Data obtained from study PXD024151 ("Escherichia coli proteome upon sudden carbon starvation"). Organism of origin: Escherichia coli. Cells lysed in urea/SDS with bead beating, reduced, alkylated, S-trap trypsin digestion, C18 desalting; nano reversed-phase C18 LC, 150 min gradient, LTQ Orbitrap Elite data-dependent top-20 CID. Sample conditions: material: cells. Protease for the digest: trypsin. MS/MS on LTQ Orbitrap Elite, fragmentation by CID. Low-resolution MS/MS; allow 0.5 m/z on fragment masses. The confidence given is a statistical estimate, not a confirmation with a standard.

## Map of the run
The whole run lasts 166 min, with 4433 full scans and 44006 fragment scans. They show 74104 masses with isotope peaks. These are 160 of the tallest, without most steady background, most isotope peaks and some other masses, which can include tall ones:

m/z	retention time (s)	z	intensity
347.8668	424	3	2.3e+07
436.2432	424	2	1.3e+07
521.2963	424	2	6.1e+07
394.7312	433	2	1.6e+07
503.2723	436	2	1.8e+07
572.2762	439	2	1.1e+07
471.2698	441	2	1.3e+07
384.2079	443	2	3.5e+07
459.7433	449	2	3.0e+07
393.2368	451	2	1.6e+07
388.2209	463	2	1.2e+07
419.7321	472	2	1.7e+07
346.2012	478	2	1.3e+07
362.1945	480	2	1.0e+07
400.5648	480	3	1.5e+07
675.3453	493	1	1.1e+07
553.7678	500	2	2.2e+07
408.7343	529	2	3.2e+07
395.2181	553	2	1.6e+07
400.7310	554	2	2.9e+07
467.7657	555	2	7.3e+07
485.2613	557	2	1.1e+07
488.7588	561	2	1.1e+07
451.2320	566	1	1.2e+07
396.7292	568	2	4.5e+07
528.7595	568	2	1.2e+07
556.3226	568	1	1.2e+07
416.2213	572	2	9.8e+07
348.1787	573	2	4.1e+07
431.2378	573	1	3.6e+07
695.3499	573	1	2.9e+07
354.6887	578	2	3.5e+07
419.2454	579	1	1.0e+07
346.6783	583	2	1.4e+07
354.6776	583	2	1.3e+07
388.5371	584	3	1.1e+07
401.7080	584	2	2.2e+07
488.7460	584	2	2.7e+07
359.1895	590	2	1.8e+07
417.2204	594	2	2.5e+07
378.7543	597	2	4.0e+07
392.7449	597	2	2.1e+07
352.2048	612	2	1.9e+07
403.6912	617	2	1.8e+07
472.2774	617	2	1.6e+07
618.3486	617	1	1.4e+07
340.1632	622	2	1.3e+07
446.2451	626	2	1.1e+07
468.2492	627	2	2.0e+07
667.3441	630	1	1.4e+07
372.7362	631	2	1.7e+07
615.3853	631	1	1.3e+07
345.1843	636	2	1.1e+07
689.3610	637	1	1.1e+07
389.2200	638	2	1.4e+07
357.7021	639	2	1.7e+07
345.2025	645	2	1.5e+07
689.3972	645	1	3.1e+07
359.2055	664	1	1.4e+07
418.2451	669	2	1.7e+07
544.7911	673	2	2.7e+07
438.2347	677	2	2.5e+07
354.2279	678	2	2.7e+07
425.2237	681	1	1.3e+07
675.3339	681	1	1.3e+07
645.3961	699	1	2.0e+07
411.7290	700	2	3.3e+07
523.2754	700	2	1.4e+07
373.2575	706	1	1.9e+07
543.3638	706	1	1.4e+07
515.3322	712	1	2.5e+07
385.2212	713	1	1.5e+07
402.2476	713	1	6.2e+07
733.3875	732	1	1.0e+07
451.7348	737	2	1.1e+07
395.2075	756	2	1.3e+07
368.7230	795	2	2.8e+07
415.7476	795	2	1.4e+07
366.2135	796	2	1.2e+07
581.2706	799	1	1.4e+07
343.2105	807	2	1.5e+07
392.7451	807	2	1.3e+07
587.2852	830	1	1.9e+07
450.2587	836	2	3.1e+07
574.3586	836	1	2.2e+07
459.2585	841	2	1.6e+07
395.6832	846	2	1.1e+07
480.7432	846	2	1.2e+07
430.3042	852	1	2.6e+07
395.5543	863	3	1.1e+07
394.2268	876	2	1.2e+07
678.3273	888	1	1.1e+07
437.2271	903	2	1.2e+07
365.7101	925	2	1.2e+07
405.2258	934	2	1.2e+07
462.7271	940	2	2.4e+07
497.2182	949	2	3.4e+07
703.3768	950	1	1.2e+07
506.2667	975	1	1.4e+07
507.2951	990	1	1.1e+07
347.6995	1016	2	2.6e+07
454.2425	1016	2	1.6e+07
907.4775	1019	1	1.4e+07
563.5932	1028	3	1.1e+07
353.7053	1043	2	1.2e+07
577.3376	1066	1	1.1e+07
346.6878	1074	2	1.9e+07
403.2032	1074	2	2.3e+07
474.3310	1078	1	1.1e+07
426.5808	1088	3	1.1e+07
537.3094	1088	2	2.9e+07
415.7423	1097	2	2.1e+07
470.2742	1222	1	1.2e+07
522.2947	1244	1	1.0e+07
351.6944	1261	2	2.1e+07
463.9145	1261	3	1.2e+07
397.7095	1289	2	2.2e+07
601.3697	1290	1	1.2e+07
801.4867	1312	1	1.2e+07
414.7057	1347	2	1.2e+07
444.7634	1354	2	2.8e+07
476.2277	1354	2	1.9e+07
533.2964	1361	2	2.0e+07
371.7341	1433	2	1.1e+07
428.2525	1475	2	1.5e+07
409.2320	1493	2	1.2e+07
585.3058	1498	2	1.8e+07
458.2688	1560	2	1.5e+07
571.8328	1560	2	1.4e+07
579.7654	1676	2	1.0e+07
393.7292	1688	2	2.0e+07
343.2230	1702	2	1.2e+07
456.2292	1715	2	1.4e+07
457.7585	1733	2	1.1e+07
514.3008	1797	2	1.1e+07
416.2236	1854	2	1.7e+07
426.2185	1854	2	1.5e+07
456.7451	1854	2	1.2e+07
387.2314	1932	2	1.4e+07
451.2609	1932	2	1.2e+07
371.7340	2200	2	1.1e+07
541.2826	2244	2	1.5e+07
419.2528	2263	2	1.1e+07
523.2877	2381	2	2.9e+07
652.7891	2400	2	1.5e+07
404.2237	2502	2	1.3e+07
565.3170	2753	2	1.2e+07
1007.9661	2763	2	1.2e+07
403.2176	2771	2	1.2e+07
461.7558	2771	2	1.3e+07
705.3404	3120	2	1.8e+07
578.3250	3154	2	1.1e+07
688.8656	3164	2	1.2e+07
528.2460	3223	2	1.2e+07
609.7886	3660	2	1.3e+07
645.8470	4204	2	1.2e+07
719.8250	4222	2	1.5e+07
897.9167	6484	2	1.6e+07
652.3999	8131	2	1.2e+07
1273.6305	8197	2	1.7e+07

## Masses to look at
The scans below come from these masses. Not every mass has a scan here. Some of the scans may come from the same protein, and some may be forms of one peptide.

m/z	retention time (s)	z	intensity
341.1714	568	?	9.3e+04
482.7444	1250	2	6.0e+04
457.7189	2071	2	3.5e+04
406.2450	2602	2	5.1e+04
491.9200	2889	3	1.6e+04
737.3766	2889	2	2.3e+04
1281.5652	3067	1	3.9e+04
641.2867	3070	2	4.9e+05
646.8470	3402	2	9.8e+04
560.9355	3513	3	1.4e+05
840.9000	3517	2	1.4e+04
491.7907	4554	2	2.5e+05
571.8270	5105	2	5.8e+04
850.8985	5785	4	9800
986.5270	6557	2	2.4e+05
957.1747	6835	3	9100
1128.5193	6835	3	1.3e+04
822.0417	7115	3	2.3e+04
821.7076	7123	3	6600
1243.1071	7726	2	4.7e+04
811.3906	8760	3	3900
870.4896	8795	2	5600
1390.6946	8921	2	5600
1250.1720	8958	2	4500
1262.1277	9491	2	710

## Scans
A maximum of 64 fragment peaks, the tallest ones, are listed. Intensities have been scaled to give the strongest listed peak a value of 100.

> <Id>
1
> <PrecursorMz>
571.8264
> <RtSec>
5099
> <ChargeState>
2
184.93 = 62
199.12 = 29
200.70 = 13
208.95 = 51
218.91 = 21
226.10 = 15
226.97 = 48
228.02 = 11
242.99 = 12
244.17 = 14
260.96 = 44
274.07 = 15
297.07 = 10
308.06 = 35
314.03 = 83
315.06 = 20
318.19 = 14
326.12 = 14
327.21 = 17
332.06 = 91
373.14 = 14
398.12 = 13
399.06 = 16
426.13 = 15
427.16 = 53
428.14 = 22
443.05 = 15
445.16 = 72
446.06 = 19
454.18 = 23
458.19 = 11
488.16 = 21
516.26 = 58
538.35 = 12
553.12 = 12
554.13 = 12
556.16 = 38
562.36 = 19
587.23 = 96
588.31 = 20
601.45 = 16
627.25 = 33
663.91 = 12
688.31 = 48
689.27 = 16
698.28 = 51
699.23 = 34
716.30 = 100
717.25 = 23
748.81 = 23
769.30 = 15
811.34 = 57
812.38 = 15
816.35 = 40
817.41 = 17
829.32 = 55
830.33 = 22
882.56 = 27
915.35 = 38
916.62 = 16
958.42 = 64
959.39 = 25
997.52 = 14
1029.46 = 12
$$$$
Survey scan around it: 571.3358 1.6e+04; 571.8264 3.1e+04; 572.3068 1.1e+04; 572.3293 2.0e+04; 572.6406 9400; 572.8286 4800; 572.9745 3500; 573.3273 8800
Best candidate: IAELEAALANK
Est. probability: 99%
Not ruled out: nothing close
Source protein: Uncharacterized protein YffS (yffS, P76550)
Assigned peaks: [(184.93, "b2+"), (242.99, "y2-H2O+"), (260.96, "y2+"), (314.03, "b3+"), (332.06, "y3+"), (399.06, "a4+"), (427.16, "b4+"), (445.16, "y4+"), (446.06, "y4+ 13C"), (516.26, "y5+"), (556.16, "b5+"), (587.23, "y6+"), (588.31, "y6+ 13C"), (627.25, "b6+"), (698.28, "b7+"), (716.30, "y7+"), (717.25, "y7+ 13C"), (811.34, "b8+"), (829.32, "y8+"), (830.33, "y8+ 13C"), (958.42, "y9+"), (959.39, "y9+ 13C"), (1029.46, "y10+")]

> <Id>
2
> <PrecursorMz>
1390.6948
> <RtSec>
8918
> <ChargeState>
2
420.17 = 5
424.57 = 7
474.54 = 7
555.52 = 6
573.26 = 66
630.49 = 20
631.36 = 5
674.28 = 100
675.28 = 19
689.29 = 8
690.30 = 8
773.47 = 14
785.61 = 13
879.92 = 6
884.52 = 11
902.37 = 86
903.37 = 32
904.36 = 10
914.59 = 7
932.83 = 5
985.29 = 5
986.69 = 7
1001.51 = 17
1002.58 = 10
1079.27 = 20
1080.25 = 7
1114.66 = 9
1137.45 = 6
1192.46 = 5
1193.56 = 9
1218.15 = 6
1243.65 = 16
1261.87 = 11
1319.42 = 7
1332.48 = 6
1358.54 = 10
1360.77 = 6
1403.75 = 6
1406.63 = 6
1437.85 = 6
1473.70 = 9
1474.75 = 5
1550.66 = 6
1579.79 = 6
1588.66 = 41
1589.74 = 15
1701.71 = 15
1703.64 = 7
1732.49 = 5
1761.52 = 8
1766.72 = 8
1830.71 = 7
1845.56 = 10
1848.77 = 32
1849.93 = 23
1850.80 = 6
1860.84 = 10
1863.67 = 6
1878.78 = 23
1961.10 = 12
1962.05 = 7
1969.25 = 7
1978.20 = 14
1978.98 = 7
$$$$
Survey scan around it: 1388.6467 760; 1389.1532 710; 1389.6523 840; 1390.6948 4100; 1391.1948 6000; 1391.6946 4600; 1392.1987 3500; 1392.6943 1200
Best candidate: M[+15.9949]TLEQALEFIDDDELVEVTPTSIR
Est. probability: 99%
Not ruled out: nothing close
Source protein: Large ribosomal subunit assembly factor BipA (bipA, P0A3B3)
Assigned peaks: [(573.26, "y5+"), (674.28, "y6+"), (675.28, "y6+ 13C"), (690.30, "b6+"), (773.47, "y7+"), (902.37, "y8+"), (903.37, "y8+ 13C"), (1001.51, "y9+"), (1002.58, "y9+ 13C"), (1079.27, "b9+"), (1080.25, "b9+ 13C"), (1114.66, "y10+"), (1192.46, "b10+"), (1243.65, "y11+"), (1358.54, "y12+"), (1473.70, "y13+"), (1474.75, "y13+ 13C"), (1588.66, "y14+"), (1589.74, "y14+ 13C"), (1701.71, "y15+"), (1830.71, "y16-H2O+"), (1848.77, "y16+"), (1849.93, "y16+ 13C"), (1860.84, "b16-H2O+"), (1878.78, "b16+")]

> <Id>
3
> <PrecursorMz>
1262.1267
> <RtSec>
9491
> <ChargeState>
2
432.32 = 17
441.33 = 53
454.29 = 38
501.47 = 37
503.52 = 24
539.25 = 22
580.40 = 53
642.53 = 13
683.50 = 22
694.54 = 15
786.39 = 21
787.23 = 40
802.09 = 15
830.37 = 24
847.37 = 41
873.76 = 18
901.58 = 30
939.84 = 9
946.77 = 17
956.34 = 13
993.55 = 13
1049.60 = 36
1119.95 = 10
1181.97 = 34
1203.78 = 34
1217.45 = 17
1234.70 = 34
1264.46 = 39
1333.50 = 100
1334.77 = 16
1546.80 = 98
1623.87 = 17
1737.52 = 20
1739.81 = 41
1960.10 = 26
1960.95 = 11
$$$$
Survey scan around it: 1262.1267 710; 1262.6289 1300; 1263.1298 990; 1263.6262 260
Best candidate: VMSM[+15.9949]VDSVLLVVDAFDGPMPQTR
Est. probability: 45%
Not ruled out: VM[+15.9949]SMVDSVLLVVDAFDGPMPQTR - 45%
The doubt is over which residue is modified.
Source protein: Large ribosomal subunit assembly factor BipA (bipA, P0A3B3)
Assigned peaks under the best match: [(501.47, "y4+"), (786.39, "y7+"), (830.37, "y15++"), (847.37, "b8-H2O+"), (901.58, "y8+"), (1203.78, "y22-H2O++"), (1234.70, "y11+"), (1333.50, "y12+"), (1960.10, "y18+"), (1960.95, "y18+ 13C")]

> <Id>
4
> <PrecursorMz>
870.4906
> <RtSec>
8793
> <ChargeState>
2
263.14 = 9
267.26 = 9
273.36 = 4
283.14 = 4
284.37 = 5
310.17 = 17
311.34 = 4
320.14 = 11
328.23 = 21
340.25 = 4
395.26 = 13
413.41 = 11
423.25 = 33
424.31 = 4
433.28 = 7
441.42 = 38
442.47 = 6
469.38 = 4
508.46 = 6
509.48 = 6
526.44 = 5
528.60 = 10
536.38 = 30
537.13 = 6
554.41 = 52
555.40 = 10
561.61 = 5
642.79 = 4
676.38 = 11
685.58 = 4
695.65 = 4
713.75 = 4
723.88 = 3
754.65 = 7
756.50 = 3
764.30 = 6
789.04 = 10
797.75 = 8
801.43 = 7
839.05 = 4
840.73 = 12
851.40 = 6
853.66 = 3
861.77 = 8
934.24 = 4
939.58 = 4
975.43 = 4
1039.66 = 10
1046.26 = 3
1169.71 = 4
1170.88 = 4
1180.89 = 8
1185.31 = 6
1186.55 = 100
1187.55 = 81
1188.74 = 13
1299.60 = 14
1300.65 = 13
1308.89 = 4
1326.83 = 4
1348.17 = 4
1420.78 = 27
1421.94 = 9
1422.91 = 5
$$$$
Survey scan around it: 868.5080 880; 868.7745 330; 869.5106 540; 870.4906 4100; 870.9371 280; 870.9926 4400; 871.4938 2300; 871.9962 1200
Best candidate: LITLLPNWIDKLGDE
Est. probability: 99%
Not ruled out: nothing close
Source protein: Uncharacterized protein YffS (yffS, P76550)
Assigned peaks: [(263.14, "y2+"), (310.17, "b3-H2O+"), (320.14, "y3+"), (328.23, "b3+"), (395.26, "y7++"), (413.41, "a4+"), (423.25, "b4-H2O+"), (433.28, "y4+"), (441.42, "b4+"), (442.47, "b4+ 13C"), (526.44, "a5+"), (536.38, "b5-H2O+"), (554.41, "b5+"), (555.40, "b5+ 13C"), (676.38, "y6+"), (861.77, "precursor-H2O++"), (975.43, "y8+"), (1186.55, "y10+"), (1187.55, "y10+ 13C"), (1299.60, "y11+"), (1300.65, "y11+ 13C"), (1420.78, "b12+"), (1421.94, "b12+ 13C")]

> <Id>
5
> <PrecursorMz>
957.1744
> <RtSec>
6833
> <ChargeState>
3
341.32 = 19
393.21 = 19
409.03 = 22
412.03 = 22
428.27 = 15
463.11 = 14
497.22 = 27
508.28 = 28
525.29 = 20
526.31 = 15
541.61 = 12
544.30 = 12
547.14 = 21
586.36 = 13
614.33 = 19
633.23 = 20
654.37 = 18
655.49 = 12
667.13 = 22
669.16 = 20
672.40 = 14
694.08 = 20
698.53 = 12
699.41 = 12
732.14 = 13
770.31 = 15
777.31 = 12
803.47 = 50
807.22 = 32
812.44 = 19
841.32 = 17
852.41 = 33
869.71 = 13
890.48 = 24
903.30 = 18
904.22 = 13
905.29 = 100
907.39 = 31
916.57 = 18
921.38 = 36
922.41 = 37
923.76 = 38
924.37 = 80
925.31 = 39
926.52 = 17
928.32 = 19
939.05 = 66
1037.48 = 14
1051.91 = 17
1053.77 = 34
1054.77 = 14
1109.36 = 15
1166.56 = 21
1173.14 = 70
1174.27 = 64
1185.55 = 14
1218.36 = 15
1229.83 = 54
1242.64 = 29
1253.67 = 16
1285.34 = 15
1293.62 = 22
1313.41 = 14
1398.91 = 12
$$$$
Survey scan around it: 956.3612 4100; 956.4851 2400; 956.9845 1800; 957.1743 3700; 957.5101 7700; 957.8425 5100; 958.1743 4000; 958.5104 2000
Best candidate: AIVQLEDGVQISSGDTLARIPQESGGTK
Est. probability: 90%
Not ruled out: nothing close
Source protein: DNA-directed RNA polymerase subunit beta' (rpoC, P0A8T8)
Assigned peaks: [(412.03, "b4+"), (508.28, "b5-NH3+"), (525.29, "b5+"), (654.37, "b6+"), (699.41, "b14++"), (803.47, "y8+"), (807.22, "b16++"), (852.41, "y17++"), (907.39, "b9-H2O+"), (916.57, "y9+"), (1166.56, "b11+"), (1173.14, "y23++"), (1229.83, "y24++"), (1253.67, "b12+"), (1293.62, "y25++")]

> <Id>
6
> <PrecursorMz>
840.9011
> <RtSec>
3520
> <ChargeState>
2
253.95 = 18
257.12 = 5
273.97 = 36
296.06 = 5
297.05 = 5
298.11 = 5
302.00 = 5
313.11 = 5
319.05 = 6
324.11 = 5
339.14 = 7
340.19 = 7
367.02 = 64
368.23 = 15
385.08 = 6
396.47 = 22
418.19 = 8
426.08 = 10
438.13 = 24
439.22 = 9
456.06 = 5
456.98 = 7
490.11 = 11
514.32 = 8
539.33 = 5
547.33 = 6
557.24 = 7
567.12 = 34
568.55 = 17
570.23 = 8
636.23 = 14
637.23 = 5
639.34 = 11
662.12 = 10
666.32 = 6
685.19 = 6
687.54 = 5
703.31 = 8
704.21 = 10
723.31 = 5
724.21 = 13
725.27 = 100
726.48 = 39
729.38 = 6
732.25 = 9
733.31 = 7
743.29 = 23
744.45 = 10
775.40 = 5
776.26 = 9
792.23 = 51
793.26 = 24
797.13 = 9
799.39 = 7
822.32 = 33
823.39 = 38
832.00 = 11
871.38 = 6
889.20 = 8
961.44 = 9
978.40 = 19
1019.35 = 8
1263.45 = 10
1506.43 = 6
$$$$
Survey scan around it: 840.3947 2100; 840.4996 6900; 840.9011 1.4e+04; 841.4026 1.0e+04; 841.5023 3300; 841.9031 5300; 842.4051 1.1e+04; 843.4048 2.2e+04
Best candidate: VEETEDADAFRVSGR
Est. probability: 99%
Not ruled out: nothing close
Source protein: Large ribosomal subunit assembly factor BipA (bipA, P0A3B3)
Assigned peaks: [(302.00, "y3-NH3+"), (319.05, "y3+"), (418.19, "y4+"), (490.11, "y9++"), (547.33, "y10++"), (557.24, "y5-NH3+"), (570.23, "b5-H2O+"), (685.19, "b6-H2O+"), (725.27, "b13++"), (775.40, "y7-NH3+"), (792.23, "y7+"), (793.26, "y7+ 13C"), (832.00, "precursor-H2O++"), (871.38, "b8-H2O+"), (889.20, "b8+"), (961.44, "y9-NH3+"), (978.40, "y9+"), (1263.45, "b11+")]

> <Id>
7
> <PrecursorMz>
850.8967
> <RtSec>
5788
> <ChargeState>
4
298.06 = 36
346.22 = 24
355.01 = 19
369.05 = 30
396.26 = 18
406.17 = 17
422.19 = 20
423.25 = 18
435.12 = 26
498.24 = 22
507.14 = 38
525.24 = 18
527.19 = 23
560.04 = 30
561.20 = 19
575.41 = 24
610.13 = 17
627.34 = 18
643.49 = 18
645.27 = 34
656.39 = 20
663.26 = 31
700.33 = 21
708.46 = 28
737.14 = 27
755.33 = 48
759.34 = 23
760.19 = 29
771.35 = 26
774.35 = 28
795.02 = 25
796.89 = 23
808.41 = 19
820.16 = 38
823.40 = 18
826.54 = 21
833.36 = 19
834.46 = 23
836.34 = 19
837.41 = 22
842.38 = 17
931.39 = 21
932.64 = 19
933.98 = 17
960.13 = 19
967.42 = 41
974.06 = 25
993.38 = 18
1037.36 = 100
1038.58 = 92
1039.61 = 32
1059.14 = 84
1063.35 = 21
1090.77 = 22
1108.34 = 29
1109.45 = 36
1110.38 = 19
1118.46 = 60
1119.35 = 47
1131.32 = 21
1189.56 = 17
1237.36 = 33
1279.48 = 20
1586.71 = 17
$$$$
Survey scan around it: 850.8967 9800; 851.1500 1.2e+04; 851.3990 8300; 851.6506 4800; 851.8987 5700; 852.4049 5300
Best candidate: QVPAEAEEMGGEKVEEVAAEQAPNDEKEMGAK
Est. probability: 90%
Not ruled out: nothing close
Source protein: Uncharacterized protein YffS (yffS, P76550)
Assigned peaks: [(396.26, "b4+"), (406.17, "y4+"), (525.24, "b5+"), (560.04, "y10++"), (663.26, "y6+"), (759.34, "y14++"), (774.35, "y7-H2O+"), (795.02, "y15++"), (836.34, "b8-H2O+"), (837.41, "b8-NH3+"), (967.42, "b9-H2O+"), (1118.46, "y10+"), (1119.35, "y10+ 13C"), (1189.56, "y11+")]

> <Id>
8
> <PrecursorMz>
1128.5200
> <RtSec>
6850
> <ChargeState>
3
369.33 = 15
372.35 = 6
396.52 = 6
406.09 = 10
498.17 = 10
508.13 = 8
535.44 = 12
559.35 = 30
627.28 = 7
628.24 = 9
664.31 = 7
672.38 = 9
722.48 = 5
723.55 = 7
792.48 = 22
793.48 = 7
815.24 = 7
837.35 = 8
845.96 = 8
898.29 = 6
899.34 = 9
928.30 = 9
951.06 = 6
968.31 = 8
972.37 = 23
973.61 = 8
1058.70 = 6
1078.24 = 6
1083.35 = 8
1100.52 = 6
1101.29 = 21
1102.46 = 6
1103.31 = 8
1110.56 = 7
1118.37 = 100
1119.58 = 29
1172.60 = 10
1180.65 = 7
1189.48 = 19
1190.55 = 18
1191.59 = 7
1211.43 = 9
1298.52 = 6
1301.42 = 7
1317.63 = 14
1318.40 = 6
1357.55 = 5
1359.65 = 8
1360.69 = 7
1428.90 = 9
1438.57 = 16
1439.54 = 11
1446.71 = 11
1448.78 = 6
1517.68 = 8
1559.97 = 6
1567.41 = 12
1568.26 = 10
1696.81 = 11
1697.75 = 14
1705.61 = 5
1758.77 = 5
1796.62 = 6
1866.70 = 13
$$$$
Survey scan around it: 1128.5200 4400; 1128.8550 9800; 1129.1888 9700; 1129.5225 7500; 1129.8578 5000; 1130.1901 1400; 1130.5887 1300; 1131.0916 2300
Against scan 7, this peptide measures about 17.02 Da lighter. The peaks in common include scan 7's y4+, y10+ and y11+. Shifted by that mass: scan 7's b5+ to 508.13.
Best candidate: [-17.0265]-QVPAEAEEMGGEKVEEVAAEQAPNDEKEMGAK
Est. probability: 99%
Not ruled out: nothing close
Source protein: Uncharacterized protein YffS (yffS, P76550)
Assigned peaks: [(406.09, "y4+"), (508.13, "b5+"), (535.44, "y5+"), (559.35, "y10++"), (792.48, "y7+"), (793.48, "y7+ 13C"), (837.35, "b8+"), (898.29, "b17++"), (968.31, "b9+"), (1058.70, "y30+++"), (1100.52, "y10-H2O+"), (1101.29, "y10-NH3+"), (1102.46, "y10-NH3+ 13C"), (1118.37, "y10+"), (1189.48, "y11+"), (1190.55, "y11+ 13C"), (1211.43, "b12+"), (1317.63, "y12+"), (1438.57, "b14+ or y27++"), (1446.71, "y13+"), (1517.68, "y14+"), (1567.41, "b15+"), (1568.26, "b15+ 13C"), (1696.81, "b16+"), (1697.75, "b16+ 13C"), (1866.70, "b18+")]

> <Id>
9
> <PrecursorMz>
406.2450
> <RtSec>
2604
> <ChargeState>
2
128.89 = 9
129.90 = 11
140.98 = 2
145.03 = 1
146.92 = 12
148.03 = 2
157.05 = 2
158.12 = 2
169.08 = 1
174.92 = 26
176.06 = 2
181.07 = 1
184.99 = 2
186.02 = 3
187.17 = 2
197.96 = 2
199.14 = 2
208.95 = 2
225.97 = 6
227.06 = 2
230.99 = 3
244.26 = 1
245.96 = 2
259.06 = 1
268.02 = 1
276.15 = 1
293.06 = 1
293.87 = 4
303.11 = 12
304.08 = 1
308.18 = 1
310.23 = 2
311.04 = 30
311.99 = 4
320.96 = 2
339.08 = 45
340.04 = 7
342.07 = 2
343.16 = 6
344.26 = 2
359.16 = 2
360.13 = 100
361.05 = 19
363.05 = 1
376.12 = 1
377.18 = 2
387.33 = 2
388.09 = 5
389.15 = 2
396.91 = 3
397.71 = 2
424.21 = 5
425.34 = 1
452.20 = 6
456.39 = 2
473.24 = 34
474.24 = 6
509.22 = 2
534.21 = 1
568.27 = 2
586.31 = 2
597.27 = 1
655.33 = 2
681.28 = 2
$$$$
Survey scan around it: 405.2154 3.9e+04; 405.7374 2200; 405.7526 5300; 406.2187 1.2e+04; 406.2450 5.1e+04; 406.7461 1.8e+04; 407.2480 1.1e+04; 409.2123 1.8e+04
Best candidate: [-17.0265]-QNLLGKR
Est. probability: 99%
Not ruled out: nothing close
Source protein: DNA-directed RNA polymerase subunit beta' (rpoC, P0A8T8)
Assigned peaks: [(157.05, "y1-H2O+"), (174.92, "y1+"), (225.97, "b2+"), (303.11, "y2+"), (311.04, "a3+"), (339.08, "b3+"), (343.16, "y3-NH3+"), (360.13, "y3+"), (361.05, "y3+ 13C"), (424.21, "a4+"), (452.20, "b4+"), (473.24, "y4+"), (474.24, "y4+ 13C"), (586.31, "y5+")]

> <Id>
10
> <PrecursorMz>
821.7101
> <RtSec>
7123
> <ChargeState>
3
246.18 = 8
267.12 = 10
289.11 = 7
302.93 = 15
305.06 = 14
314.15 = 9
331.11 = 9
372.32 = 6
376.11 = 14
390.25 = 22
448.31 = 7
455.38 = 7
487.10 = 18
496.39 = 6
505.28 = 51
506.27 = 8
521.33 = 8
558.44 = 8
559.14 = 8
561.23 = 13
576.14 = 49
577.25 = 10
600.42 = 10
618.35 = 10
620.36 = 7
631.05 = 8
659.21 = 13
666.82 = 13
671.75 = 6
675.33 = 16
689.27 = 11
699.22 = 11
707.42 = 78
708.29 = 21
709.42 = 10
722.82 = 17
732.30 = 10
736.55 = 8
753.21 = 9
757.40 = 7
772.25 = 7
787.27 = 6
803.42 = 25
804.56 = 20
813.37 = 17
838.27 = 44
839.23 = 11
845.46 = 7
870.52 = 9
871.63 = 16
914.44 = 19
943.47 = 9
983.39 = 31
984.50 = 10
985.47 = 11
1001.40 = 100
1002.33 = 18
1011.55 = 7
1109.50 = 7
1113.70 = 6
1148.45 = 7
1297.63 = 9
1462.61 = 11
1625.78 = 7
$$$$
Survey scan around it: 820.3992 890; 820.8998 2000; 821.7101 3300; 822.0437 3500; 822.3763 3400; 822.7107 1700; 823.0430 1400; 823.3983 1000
Best candidate: DGQEEKQVSFNSIYMMADSGAR
Est. probability: 99%
Not ruled out: nothing close
Source protein: DNA-directed RNA polymerase subunit beta' (rpoC, P0A8T8)
Assigned peaks: [(246.18, "y2+"), (289.11, "y6++"), (302.93, "y3+"), (372.32, "y4-H2O+"), (390.25, "y4+"), (505.28, "y5+"), (506.27, "y5+ 13C"), (559.14, "b5+"), (576.14, "y6+"), (577.25, "y6+ 13C"), (659.21, "a6+"), (675.33, "b12++"), (689.27, "y7-H2O+"), (707.42, "y7+"), (708.29, "y7+ 13C"), (722.82, "b13-H2O++ or y13-H2O++"), (732.30, "b13++ or y13++"), (787.27, "a7+"), (813.37, "b14++"), (838.27, "y8+"), (839.23, "y8+ 13C"), (914.44, "b8+"), (983.39, "b9-H2O+ or y9-H2O+"), (1001.40, "y9+ or b9+"), (1109.50, "b20++"), (1148.45, "b10+"), (1462.61, "y13+ or b13+"), (1625.78, "b14+")]

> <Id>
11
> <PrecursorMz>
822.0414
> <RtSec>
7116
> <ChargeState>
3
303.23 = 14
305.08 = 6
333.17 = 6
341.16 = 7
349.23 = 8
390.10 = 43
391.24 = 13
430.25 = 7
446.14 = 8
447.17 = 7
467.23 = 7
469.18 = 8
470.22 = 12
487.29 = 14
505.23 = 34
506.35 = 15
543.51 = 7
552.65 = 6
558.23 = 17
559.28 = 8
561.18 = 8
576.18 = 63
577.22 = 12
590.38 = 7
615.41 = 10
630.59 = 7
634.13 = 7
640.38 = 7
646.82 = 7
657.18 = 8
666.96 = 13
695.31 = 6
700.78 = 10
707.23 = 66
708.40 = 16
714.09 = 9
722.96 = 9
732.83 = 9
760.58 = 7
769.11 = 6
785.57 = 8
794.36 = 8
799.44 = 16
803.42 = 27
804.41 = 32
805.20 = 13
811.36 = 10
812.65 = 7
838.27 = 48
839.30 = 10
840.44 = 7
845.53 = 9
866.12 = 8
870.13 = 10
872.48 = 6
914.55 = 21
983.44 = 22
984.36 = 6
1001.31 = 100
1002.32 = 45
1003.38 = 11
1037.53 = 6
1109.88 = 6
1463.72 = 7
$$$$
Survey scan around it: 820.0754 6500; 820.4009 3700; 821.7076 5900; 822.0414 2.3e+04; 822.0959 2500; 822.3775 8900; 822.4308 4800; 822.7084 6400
Best candidate: DGQEEKQVSFNSIYMMADSGAR as its M+1 isotope
Est. probability: 98%
Not ruled out: nothing close
Source protein: DNA-directed RNA polymerase subunit beta' (rpoC, P0A8T8)
Assigned peaks: [(303.23, "y3+"), (390.10, "y4+"), (391.24, "y4+ 13C"), (505.23, "y5+"), (506.35, "y5+ 13C"), (558.23, "y6-H2O+"), (559.28, "y6-H2O+ 13C"), (576.18, "y6+"), (577.22, "y6+ 13C"), (707.23, "y7+"), (708.40, "y7+ 13C"), (722.96, "b13-H2O++ or y13-H2O++"), (804.41, "b14-H2O++"), (838.27, "y8+"), (839.30, "y8+ 13C"), (983.44, "b9-H2O+ or y9-H2O+"), (1001.31, "y9+"), (1002.32, "y9+ 13C"), (1037.53, "b18++"), (1109.88, "b20++")]

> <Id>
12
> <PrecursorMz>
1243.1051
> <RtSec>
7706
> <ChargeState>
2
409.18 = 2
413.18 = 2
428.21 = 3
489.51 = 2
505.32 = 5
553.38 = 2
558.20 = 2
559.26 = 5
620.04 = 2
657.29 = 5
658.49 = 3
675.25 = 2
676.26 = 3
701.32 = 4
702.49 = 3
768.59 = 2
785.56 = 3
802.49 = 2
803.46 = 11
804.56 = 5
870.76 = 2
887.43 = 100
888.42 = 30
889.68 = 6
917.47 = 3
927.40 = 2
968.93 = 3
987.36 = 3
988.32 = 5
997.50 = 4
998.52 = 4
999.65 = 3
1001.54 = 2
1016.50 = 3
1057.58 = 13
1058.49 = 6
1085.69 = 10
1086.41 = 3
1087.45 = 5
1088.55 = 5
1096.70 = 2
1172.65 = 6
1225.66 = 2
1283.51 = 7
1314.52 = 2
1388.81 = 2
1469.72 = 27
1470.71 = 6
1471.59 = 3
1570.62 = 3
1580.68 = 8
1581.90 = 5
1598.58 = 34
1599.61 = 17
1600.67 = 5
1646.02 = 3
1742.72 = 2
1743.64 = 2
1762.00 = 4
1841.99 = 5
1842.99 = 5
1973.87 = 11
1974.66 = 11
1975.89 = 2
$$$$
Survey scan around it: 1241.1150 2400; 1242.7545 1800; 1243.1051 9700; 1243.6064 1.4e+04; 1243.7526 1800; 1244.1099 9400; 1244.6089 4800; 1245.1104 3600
Best candidate: DSIPVPDYEPEADGIPNTFVPGR
Est. probability: 99%
Not ruled out: nothing close
Source protein: 7-cyano-7-deazaguanine synthase (queC, P77756)
Assigned peaks: [(413.18, "b4+"), (428.21, "y4+"), (558.20, "y5-NH3+"), (676.26, "y6+"), (887.43, "y8+ or b8+"), (987.36, "y18++"), (1016.50, "b9+"), (1057.58, "y10+"), (1058.49, "y10+ 13C"), (1085.69, "y20++"), (1172.65, "y11+"), (1225.66, "y12-H2O+"), (1469.72, "y14+"), (1470.71, "y14+ 13C"), (1570.62, "a15+"), (1598.58, "y15+ or b15+"), (1973.87, "y18+")]

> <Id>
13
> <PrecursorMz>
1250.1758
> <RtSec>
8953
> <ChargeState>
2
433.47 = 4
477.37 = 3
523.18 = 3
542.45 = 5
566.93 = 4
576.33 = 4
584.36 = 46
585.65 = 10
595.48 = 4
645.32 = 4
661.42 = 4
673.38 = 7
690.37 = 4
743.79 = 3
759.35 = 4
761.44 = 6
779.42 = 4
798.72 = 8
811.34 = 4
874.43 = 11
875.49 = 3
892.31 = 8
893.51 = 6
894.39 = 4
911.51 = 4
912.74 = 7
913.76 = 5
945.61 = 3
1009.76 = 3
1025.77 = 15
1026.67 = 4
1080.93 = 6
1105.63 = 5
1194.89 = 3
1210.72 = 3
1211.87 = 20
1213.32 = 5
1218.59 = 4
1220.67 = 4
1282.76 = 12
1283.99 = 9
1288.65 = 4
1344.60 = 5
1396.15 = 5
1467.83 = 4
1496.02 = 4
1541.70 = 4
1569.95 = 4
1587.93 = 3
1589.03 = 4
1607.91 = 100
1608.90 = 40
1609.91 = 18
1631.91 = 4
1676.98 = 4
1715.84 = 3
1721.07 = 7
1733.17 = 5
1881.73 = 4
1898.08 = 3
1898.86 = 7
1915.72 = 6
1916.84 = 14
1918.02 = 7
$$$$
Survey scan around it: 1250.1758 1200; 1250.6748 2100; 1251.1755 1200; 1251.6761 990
Best candidate: AISSGDM[+15.9949]TLPDLAWLNTIPVIGAK
Est. probability: 90%
Not ruled out: nothing close
Source protein: Putative transport protein YdiK (ydiK, P0AFS7)
Assigned peaks: [(584.36, "y6+"), (761.44, "b8-H2O+"), (779.42, "b8+"), (798.72, "y8+"), (874.43, "b9-H2O+"), (875.49, "b9-H2O+ 13C"), (892.31, "b9+"), (893.51, "b9+ 13C"), (912.74, "y9+"), (913.76, "y9+ 13C"), (1025.77, "y10+"), (1026.67, "y10+ 13C"), (1194.89, "y11-NH3+"), (1211.87, "y11+"), (1282.76, "y12+"), (1288.65, "b13+"), (1569.95, "b15-H2O+"), (1587.93, "b15+"), (1589.03, "b15+ 13C"), (1607.91, "y15+"), (1608.90, "y15+ 13C"), (1721.07, "y16+"), (1898.08, "b18-H2O+"), (1898.86, "b18-NH3+")]

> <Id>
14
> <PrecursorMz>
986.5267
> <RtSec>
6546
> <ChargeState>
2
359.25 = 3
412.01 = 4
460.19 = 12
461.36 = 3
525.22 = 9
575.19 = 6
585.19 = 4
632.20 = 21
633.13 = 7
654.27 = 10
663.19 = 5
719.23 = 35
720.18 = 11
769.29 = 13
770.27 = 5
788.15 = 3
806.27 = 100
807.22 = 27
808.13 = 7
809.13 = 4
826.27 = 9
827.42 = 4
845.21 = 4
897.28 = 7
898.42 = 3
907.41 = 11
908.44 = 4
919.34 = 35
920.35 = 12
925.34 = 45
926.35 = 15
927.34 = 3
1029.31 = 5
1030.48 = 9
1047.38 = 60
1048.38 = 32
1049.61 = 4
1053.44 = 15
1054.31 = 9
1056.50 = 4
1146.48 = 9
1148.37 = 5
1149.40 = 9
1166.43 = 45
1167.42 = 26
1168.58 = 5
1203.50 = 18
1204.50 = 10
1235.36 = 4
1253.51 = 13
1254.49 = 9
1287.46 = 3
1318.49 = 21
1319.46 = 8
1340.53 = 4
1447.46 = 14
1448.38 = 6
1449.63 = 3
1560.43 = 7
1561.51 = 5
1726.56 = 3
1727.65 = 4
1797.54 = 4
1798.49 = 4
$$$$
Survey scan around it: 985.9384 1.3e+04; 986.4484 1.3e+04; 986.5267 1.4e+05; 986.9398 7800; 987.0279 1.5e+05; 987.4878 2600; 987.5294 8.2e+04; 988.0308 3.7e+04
Against scan 5, the neutral mass is about 897.46 Da lighter. Recurring here: scan 5's b4+, b5+, b6+, b11+ and b12+.
Best candidate: AIVQLEDGVQISSGDTLAR
Est. probability: 99%
Not ruled out: nothing close
Source protein: DNA-directed RNA polymerase subunit beta' (rpoC, P0A8T8)
Assigned peaks: [(359.25, "y3+"), (412.01, "b4+"), (460.19, "y4+"), (461.36, "y4+ 13C"), (525.22, "b5+"), (575.19, "y5+"), (632.20, "y6+"), (633.13, "y6+ 13C"), (654.27, "b6+"), (719.23, "y7+"), (720.18, "y7+ 13C"), (769.29, "b7+"), (770.27, "b7+ 13C"), (806.27, "y8+"), (807.22, "y8+ 13C"), (826.27, "b8+"), (827.42, "b8+ 13C"), (897.28, "a9+"), (907.41, "b9-H2O+"), (919.34, "y9+"), (920.35, "y9+ 13C"), (925.34, "b9+"), (926.35, "b9+ 13C"), (1029.31, "y10-H2O+"), (1047.38, "y10+"), (1048.38, "y10+ 13C"), (1053.44, "b10+"), (1054.31, "b10+ 13C"), (1146.48, "y11+"), (1148.37, "b11-H2O+"), (1149.40, "b11-NH3+"), (1166.43, "b11+"), (1167.42, "b11+ 13C"), (1203.50, "y12+"), (1204.50, "y12+ 13C"), (1253.51, "b12+"), (1254.49, "b12+ 13C"), (1318.49, "y13+"), (1319.46, "y13+ 13C"), (1340.53, "b13+"), (1447.46, "y14+"), (1448.38, "y14+ 13C")]

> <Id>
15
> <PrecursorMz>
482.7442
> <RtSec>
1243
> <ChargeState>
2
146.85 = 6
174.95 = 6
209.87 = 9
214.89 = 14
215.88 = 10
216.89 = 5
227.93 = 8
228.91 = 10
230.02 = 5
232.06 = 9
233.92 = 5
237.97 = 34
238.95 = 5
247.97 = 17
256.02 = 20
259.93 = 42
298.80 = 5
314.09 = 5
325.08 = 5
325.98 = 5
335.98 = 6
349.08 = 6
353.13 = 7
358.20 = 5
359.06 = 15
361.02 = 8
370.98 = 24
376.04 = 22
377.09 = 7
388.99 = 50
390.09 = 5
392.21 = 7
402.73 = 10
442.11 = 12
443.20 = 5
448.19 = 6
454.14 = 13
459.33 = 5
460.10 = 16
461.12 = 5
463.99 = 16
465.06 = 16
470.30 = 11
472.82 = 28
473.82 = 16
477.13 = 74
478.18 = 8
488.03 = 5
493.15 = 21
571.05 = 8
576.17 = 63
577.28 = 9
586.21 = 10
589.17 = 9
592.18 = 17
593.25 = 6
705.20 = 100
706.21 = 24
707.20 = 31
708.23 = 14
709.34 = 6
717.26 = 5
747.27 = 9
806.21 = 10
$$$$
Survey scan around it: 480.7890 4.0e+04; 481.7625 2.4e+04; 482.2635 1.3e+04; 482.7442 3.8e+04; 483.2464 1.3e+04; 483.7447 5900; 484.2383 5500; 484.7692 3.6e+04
Best candidate: CGVEVTQTK
Est. probability: 99%
Not ruled out: nothing close
Source protein: DNA-directed RNA polymerase subunit beta' (rpoC, P0A8T8)
Assigned peaks: [(146.85, "y1+"), (232.06, "a3+"), (247.97, "y2+"), (259.93, "b3+"), (353.13, "y6++"), (359.06, "y3-NH3+"), (361.02, "a4+"), (370.98, "b4-H2O+"), (376.04, "y3+"), (377.09, "y3+ 13C"), (388.99, "b4+"), (390.09, "b4+ 13C"), (402.73, "y7++"), (460.10, "y4-NH3+ or a5+"), (477.13, "y4+"), (478.18, "y4+ 13C"), (488.03, "b5+"), (571.05, "b6-H2O+"), (576.17, "y5+"), (577.28, "y5+ 13C"), (589.17, "b6+"), (705.20, "y6+"), (706.21, "y6+ 13C"), (717.26, "b7+")]

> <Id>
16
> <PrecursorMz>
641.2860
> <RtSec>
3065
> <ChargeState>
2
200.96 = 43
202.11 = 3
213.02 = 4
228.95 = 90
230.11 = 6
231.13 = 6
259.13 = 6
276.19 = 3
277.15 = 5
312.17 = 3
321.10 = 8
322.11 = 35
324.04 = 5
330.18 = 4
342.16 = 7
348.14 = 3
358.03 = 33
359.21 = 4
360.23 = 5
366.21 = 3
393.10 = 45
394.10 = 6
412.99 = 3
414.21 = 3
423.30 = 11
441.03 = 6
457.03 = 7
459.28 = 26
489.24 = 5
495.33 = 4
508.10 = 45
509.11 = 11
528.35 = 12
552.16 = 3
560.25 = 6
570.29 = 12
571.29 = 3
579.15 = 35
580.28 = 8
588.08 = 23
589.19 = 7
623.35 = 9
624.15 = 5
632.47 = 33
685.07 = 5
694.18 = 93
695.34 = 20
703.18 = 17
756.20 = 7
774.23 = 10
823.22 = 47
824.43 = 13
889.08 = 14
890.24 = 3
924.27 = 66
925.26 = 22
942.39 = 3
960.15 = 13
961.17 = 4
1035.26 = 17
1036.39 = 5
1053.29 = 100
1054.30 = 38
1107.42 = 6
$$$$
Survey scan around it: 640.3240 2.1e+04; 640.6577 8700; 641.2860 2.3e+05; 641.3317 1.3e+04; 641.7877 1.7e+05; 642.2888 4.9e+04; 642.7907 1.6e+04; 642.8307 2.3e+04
Against scan 6, the neutral mass is about 399.23 Da lighter. Shared peaks include scan 6's b8+. Shifted by that mass: that scan's y7+ to 393.10 (y3+ here), y9+ to 579.15 (y5+ here).
Best candidate: VEETEDADAFR
Est. probability: 99%
Not ruled out: nothing close
Source protein: Large ribosomal subunit assembly factor BipA (bipA, P0A3B3)
Assigned peaks: [(200.96, "a2+"), (228.95, "b2+"), (322.11, "y2+"), (330.18, "a3+"), (358.03, "b3+"), (359.21, "b3+ 13C"), (393.10, "y3+"), (394.10, "y3+ 13C"), (441.03, "b4-H2O+"), (459.28, "b4+"), (508.10, "y4+"), (509.11, "y4+ 13C"), (579.15, "y5+"), (580.28, "y5+ 13C"), (588.08, "b5+"), (589.19, "b5+ 13C"), (632.47, "precursor-H2O++"), (685.07, "b6-H2O+"), (694.18, "y6+"), (695.34, "y6+ 13C"), (703.18, "b6+"), (756.20, "b7-H2O+"), (774.23, "b7+"), (823.22, "y7+"), (889.08, "b8+"), (890.24, "b8+ 13C"), (924.27, "y8+"), (925.26, "y8+ 13C"), (942.39, "b9-H2O+"), (960.15, "b9+"), (961.17, "b9+ 13C"), (1035.26, "y9-H2O+"), (1053.29, "y9+"), (1054.30, "y9+ 13C"), (1107.42, "b10+")]

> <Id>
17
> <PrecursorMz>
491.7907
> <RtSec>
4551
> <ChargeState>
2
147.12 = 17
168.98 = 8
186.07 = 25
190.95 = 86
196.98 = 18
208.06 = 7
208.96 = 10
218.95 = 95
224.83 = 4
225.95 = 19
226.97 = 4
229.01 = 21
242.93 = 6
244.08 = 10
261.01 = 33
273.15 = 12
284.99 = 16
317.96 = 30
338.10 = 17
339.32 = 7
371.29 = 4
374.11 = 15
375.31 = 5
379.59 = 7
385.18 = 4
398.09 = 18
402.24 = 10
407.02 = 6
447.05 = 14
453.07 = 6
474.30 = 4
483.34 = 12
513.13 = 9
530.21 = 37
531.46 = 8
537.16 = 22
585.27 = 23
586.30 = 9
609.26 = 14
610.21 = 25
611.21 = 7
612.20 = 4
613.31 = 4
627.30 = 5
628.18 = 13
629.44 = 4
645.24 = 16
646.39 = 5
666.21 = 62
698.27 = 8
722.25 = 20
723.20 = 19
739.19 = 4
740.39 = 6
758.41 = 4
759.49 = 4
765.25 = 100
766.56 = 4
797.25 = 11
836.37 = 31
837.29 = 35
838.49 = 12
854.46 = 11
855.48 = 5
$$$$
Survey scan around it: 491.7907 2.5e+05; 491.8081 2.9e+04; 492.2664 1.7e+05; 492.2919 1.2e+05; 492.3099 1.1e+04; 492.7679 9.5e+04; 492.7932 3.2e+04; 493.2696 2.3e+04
Best candidate: [-17.0265]-QILDRLNK
Est. probability: 99%
Not ruled out: nothing close
Source protein: Large ribosomal subunit assembly factor BipA (bipA, P0A3B3)
Assigned peaks: [(147.12, "y1+"), (196.98, "a2+"), (208.06, "b2-NH3+"), (242.93, "y2-H2O+"), (261.01, "y2+"), (338.10, "b3+"), (374.11, "y3+"), (375.31, "y3+ 13C"), (379.59, "y6++"), (453.07, "b4+"), (530.21, "y4+"), (609.26, "b5+"), (627.30, "y5-H2O+"), (628.18, "y5-NH3+"), (645.24, "y5+"), (646.39, "y5+ 13C"), (722.25, "b6+"), (740.39, "y6-H2O+"), (758.41, "y6+"), (836.37, "b7+")]

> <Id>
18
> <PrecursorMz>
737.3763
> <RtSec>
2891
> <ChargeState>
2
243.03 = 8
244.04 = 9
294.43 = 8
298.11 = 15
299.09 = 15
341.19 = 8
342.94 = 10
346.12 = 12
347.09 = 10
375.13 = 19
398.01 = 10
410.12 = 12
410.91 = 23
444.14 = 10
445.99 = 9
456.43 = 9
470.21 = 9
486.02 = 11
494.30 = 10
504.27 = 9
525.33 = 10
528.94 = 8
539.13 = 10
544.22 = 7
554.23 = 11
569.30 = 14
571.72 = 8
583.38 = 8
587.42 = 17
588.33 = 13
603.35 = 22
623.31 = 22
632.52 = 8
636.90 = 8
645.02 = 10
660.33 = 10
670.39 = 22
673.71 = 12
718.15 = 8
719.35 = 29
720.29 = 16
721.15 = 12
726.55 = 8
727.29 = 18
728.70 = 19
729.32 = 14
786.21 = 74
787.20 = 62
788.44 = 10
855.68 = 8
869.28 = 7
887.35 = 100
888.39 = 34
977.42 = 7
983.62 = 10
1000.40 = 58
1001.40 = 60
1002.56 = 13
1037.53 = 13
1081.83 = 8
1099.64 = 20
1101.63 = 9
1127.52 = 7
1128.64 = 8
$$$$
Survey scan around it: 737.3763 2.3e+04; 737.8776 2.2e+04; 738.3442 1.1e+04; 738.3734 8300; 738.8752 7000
Best candidate: GEGMVLTGPKEAER
Est. probability: 99%
Not ruled out: nothing close
Source protein: DNA-directed RNA polymerase subunit beta' (rpoC, P0A8T8)
Assigned peaks: [(244.04, "b3+"), (375.13, "y3+ or b4+"), (444.14, "y8++"), (504.27, "y4+"), (569.30, "b6-H2O+"), (587.42, "b6+"), (632.52, "y5+"), (670.39, "b7-H2O+"), (727.29, "b8-H2O+"), (729.32, "y6+"), (786.21, "y7+"), (869.28, "y8-H2O+"), (887.35, "y8+"), (888.39, "y8+ 13C"), (1000.40, "y9+"), (1099.64, "y10+")]

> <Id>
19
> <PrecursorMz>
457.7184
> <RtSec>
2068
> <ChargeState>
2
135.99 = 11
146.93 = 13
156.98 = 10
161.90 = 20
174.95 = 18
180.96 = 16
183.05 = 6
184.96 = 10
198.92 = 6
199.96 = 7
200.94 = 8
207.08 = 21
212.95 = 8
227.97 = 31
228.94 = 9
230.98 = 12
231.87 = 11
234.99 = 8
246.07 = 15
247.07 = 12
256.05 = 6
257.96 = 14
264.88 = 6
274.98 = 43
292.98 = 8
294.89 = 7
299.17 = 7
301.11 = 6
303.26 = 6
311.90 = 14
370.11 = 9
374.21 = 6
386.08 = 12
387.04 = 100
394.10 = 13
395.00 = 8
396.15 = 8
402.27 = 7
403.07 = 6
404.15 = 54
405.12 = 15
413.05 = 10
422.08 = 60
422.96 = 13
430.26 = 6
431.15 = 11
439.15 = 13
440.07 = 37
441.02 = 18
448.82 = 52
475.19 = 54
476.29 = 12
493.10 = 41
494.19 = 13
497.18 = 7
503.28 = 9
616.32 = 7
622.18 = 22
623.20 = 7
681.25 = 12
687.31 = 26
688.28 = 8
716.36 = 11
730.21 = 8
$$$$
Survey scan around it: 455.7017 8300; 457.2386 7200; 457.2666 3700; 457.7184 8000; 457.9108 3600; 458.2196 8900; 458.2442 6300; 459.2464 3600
Best candidate: EYFAEQK
Est. probability: 99%
Not ruled out: nothing close
Source protein: Galactose-1-phosphate uridylyltransferase (galT, P09148)
Assigned peaks: [(135.99, "imm Y"), (146.93, "y1+"), (274.98, "y2+ or b2-H2O+"), (292.98, "b2+"), (386.08, "y3-H2O+"), (387.04, "y3-NH3+"), (404.15, "y3+"), (405.12, "y3+ 13C"), (422.08, "b3-H2O+"), (422.96, "b3-H2O+ 13C"), (440.07, "b3+"), (448.82, "precursor-H2O++"), (475.19, "y4+"), (476.29, "y4+ 13C"), (493.10, "b4-H2O+"), (494.19, "b4-H2O+ 13C"), (622.18, "y5+ or b5-H2O+")]

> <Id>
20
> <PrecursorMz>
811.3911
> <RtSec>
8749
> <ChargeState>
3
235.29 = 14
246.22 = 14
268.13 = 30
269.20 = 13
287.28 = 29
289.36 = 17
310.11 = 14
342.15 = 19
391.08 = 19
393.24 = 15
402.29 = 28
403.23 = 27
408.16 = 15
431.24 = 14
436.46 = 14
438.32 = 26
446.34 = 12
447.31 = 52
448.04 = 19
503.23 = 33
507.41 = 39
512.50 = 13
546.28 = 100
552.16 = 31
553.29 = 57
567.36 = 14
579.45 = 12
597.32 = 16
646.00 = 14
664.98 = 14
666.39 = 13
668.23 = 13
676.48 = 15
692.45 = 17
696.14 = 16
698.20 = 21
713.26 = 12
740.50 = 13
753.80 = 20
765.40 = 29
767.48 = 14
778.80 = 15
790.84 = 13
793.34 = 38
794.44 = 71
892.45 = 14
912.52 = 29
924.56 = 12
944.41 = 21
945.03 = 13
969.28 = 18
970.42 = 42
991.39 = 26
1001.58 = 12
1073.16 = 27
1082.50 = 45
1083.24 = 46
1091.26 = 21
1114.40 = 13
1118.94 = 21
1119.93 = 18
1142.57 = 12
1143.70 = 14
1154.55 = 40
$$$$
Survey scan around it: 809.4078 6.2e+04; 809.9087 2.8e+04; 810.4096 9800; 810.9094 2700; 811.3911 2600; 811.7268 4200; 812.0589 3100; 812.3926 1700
Best candidate: VPAYDPEAVAEHAIGM[+15.9949]MMTLNR
Est. probability: 80%
Not ruled out: VPAYDPEAVAEHAIGMM[+15.9949]MTLNR - 10%; VPAYDPEAVAEHAIGMMM[+15.9949]TLNR - 5%
The doubt is over which residue is modified.
Source protein: D-lactate dehydrogenase (ldhA, P52643)
Assigned peaks under the best match: [(268.13, "b3+"), (402.29, "y3+"), (431.24, "b4+"), (503.23, "y4+"), (507.41, "b10++"), (546.28, "b5+"), (646.00, "y11++"), (765.40, "y6+"), (912.52, "y7+"), (1001.58, "y18++"), (1082.50, "y9+"), (1083.24, "y19++"), (1142.57, "b11+")]

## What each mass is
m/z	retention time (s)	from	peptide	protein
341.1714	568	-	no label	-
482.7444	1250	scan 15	CGVEVTQTK	rpoC
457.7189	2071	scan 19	EYFAEQK	galT
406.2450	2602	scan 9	[-17.0265]-QNLLGKR	rpoC
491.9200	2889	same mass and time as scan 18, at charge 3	GEGMVLTGPKEAER	rpoC
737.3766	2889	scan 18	GEGMVLTGPKEAER	rpoC
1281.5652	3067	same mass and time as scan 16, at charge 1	VEETEDADAFR	bipA
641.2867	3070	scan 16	VEETEDADAFR	bipA
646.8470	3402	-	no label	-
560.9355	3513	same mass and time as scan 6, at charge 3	VEETEDADAFRVSGR	bipA
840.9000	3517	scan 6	VEETEDADAFRVSGR	bipA
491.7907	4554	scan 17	[-17.0265]-QILDRLNK	bipA
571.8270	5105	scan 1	IAELEAALANK	yffS
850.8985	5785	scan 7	QVPAEAEEMGGEKVEEVAAEQAPNDEKEMGAK	yffS
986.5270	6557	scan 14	AIVQLEDGVQISSGDTLAR	rpoC
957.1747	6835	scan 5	AIVQLEDGVQISSGDTLARIPQESGGTK	rpoC
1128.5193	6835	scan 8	[-17.0265]-QVPAEAEEMGGEKVEEVAAEQAPNDEKEMGAK	yffS
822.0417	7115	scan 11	DGQEEKQVSFNSIYMMADSGAR as its M+1 isotope	rpoC
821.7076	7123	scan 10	DGQEEKQVSFNSIYMMADSGAR	rpoC
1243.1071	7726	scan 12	DSIPVPDYEPEADGIPNTFVPGR	queC
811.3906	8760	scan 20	VPAYDPEAVAEHAIGM[+15.9949]MMTLNR (site uncertain)	ldhA
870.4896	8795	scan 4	LITLLPNWIDKLGDE	yffS
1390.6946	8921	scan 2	M[+15.9949]TLEQALEFIDDDELVEVTPTSIR	bipA
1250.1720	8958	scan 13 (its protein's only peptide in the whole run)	AISSGDM[+15.9949]TLPDLAWLNTIPVIGAK	ydiK (rests on one peptide)
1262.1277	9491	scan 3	VMSM[+15.9949]VDSVLLVVDAFDGPMPQTR (site uncertain)	bipA

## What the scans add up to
- Scans 1, 4, 7 and 8: 3 peptides of Uncharacterized protein YffS (yffS, P76550). These scans cover residues 120-162 and 255-269 of its 269 residues.
- Scans 2, 3, 6, 16 and 17: 5 peptides of Large ribosomal subunit assembly factor BipA (bipA, P0A3B3). These scans cover residues 88-110, 330-337, 347-361 and 563-586 of its 607 residues.
- Scans 5, 9, 10, 11, 14, 15 and 18: 6 peptides of DNA-directed RNA polymerase subunit beta' (rpoC, P0A8T8). These scans cover residues 88-96, 340-346, 522-535, 710-731 and 1105-1132 of its 1407 residues.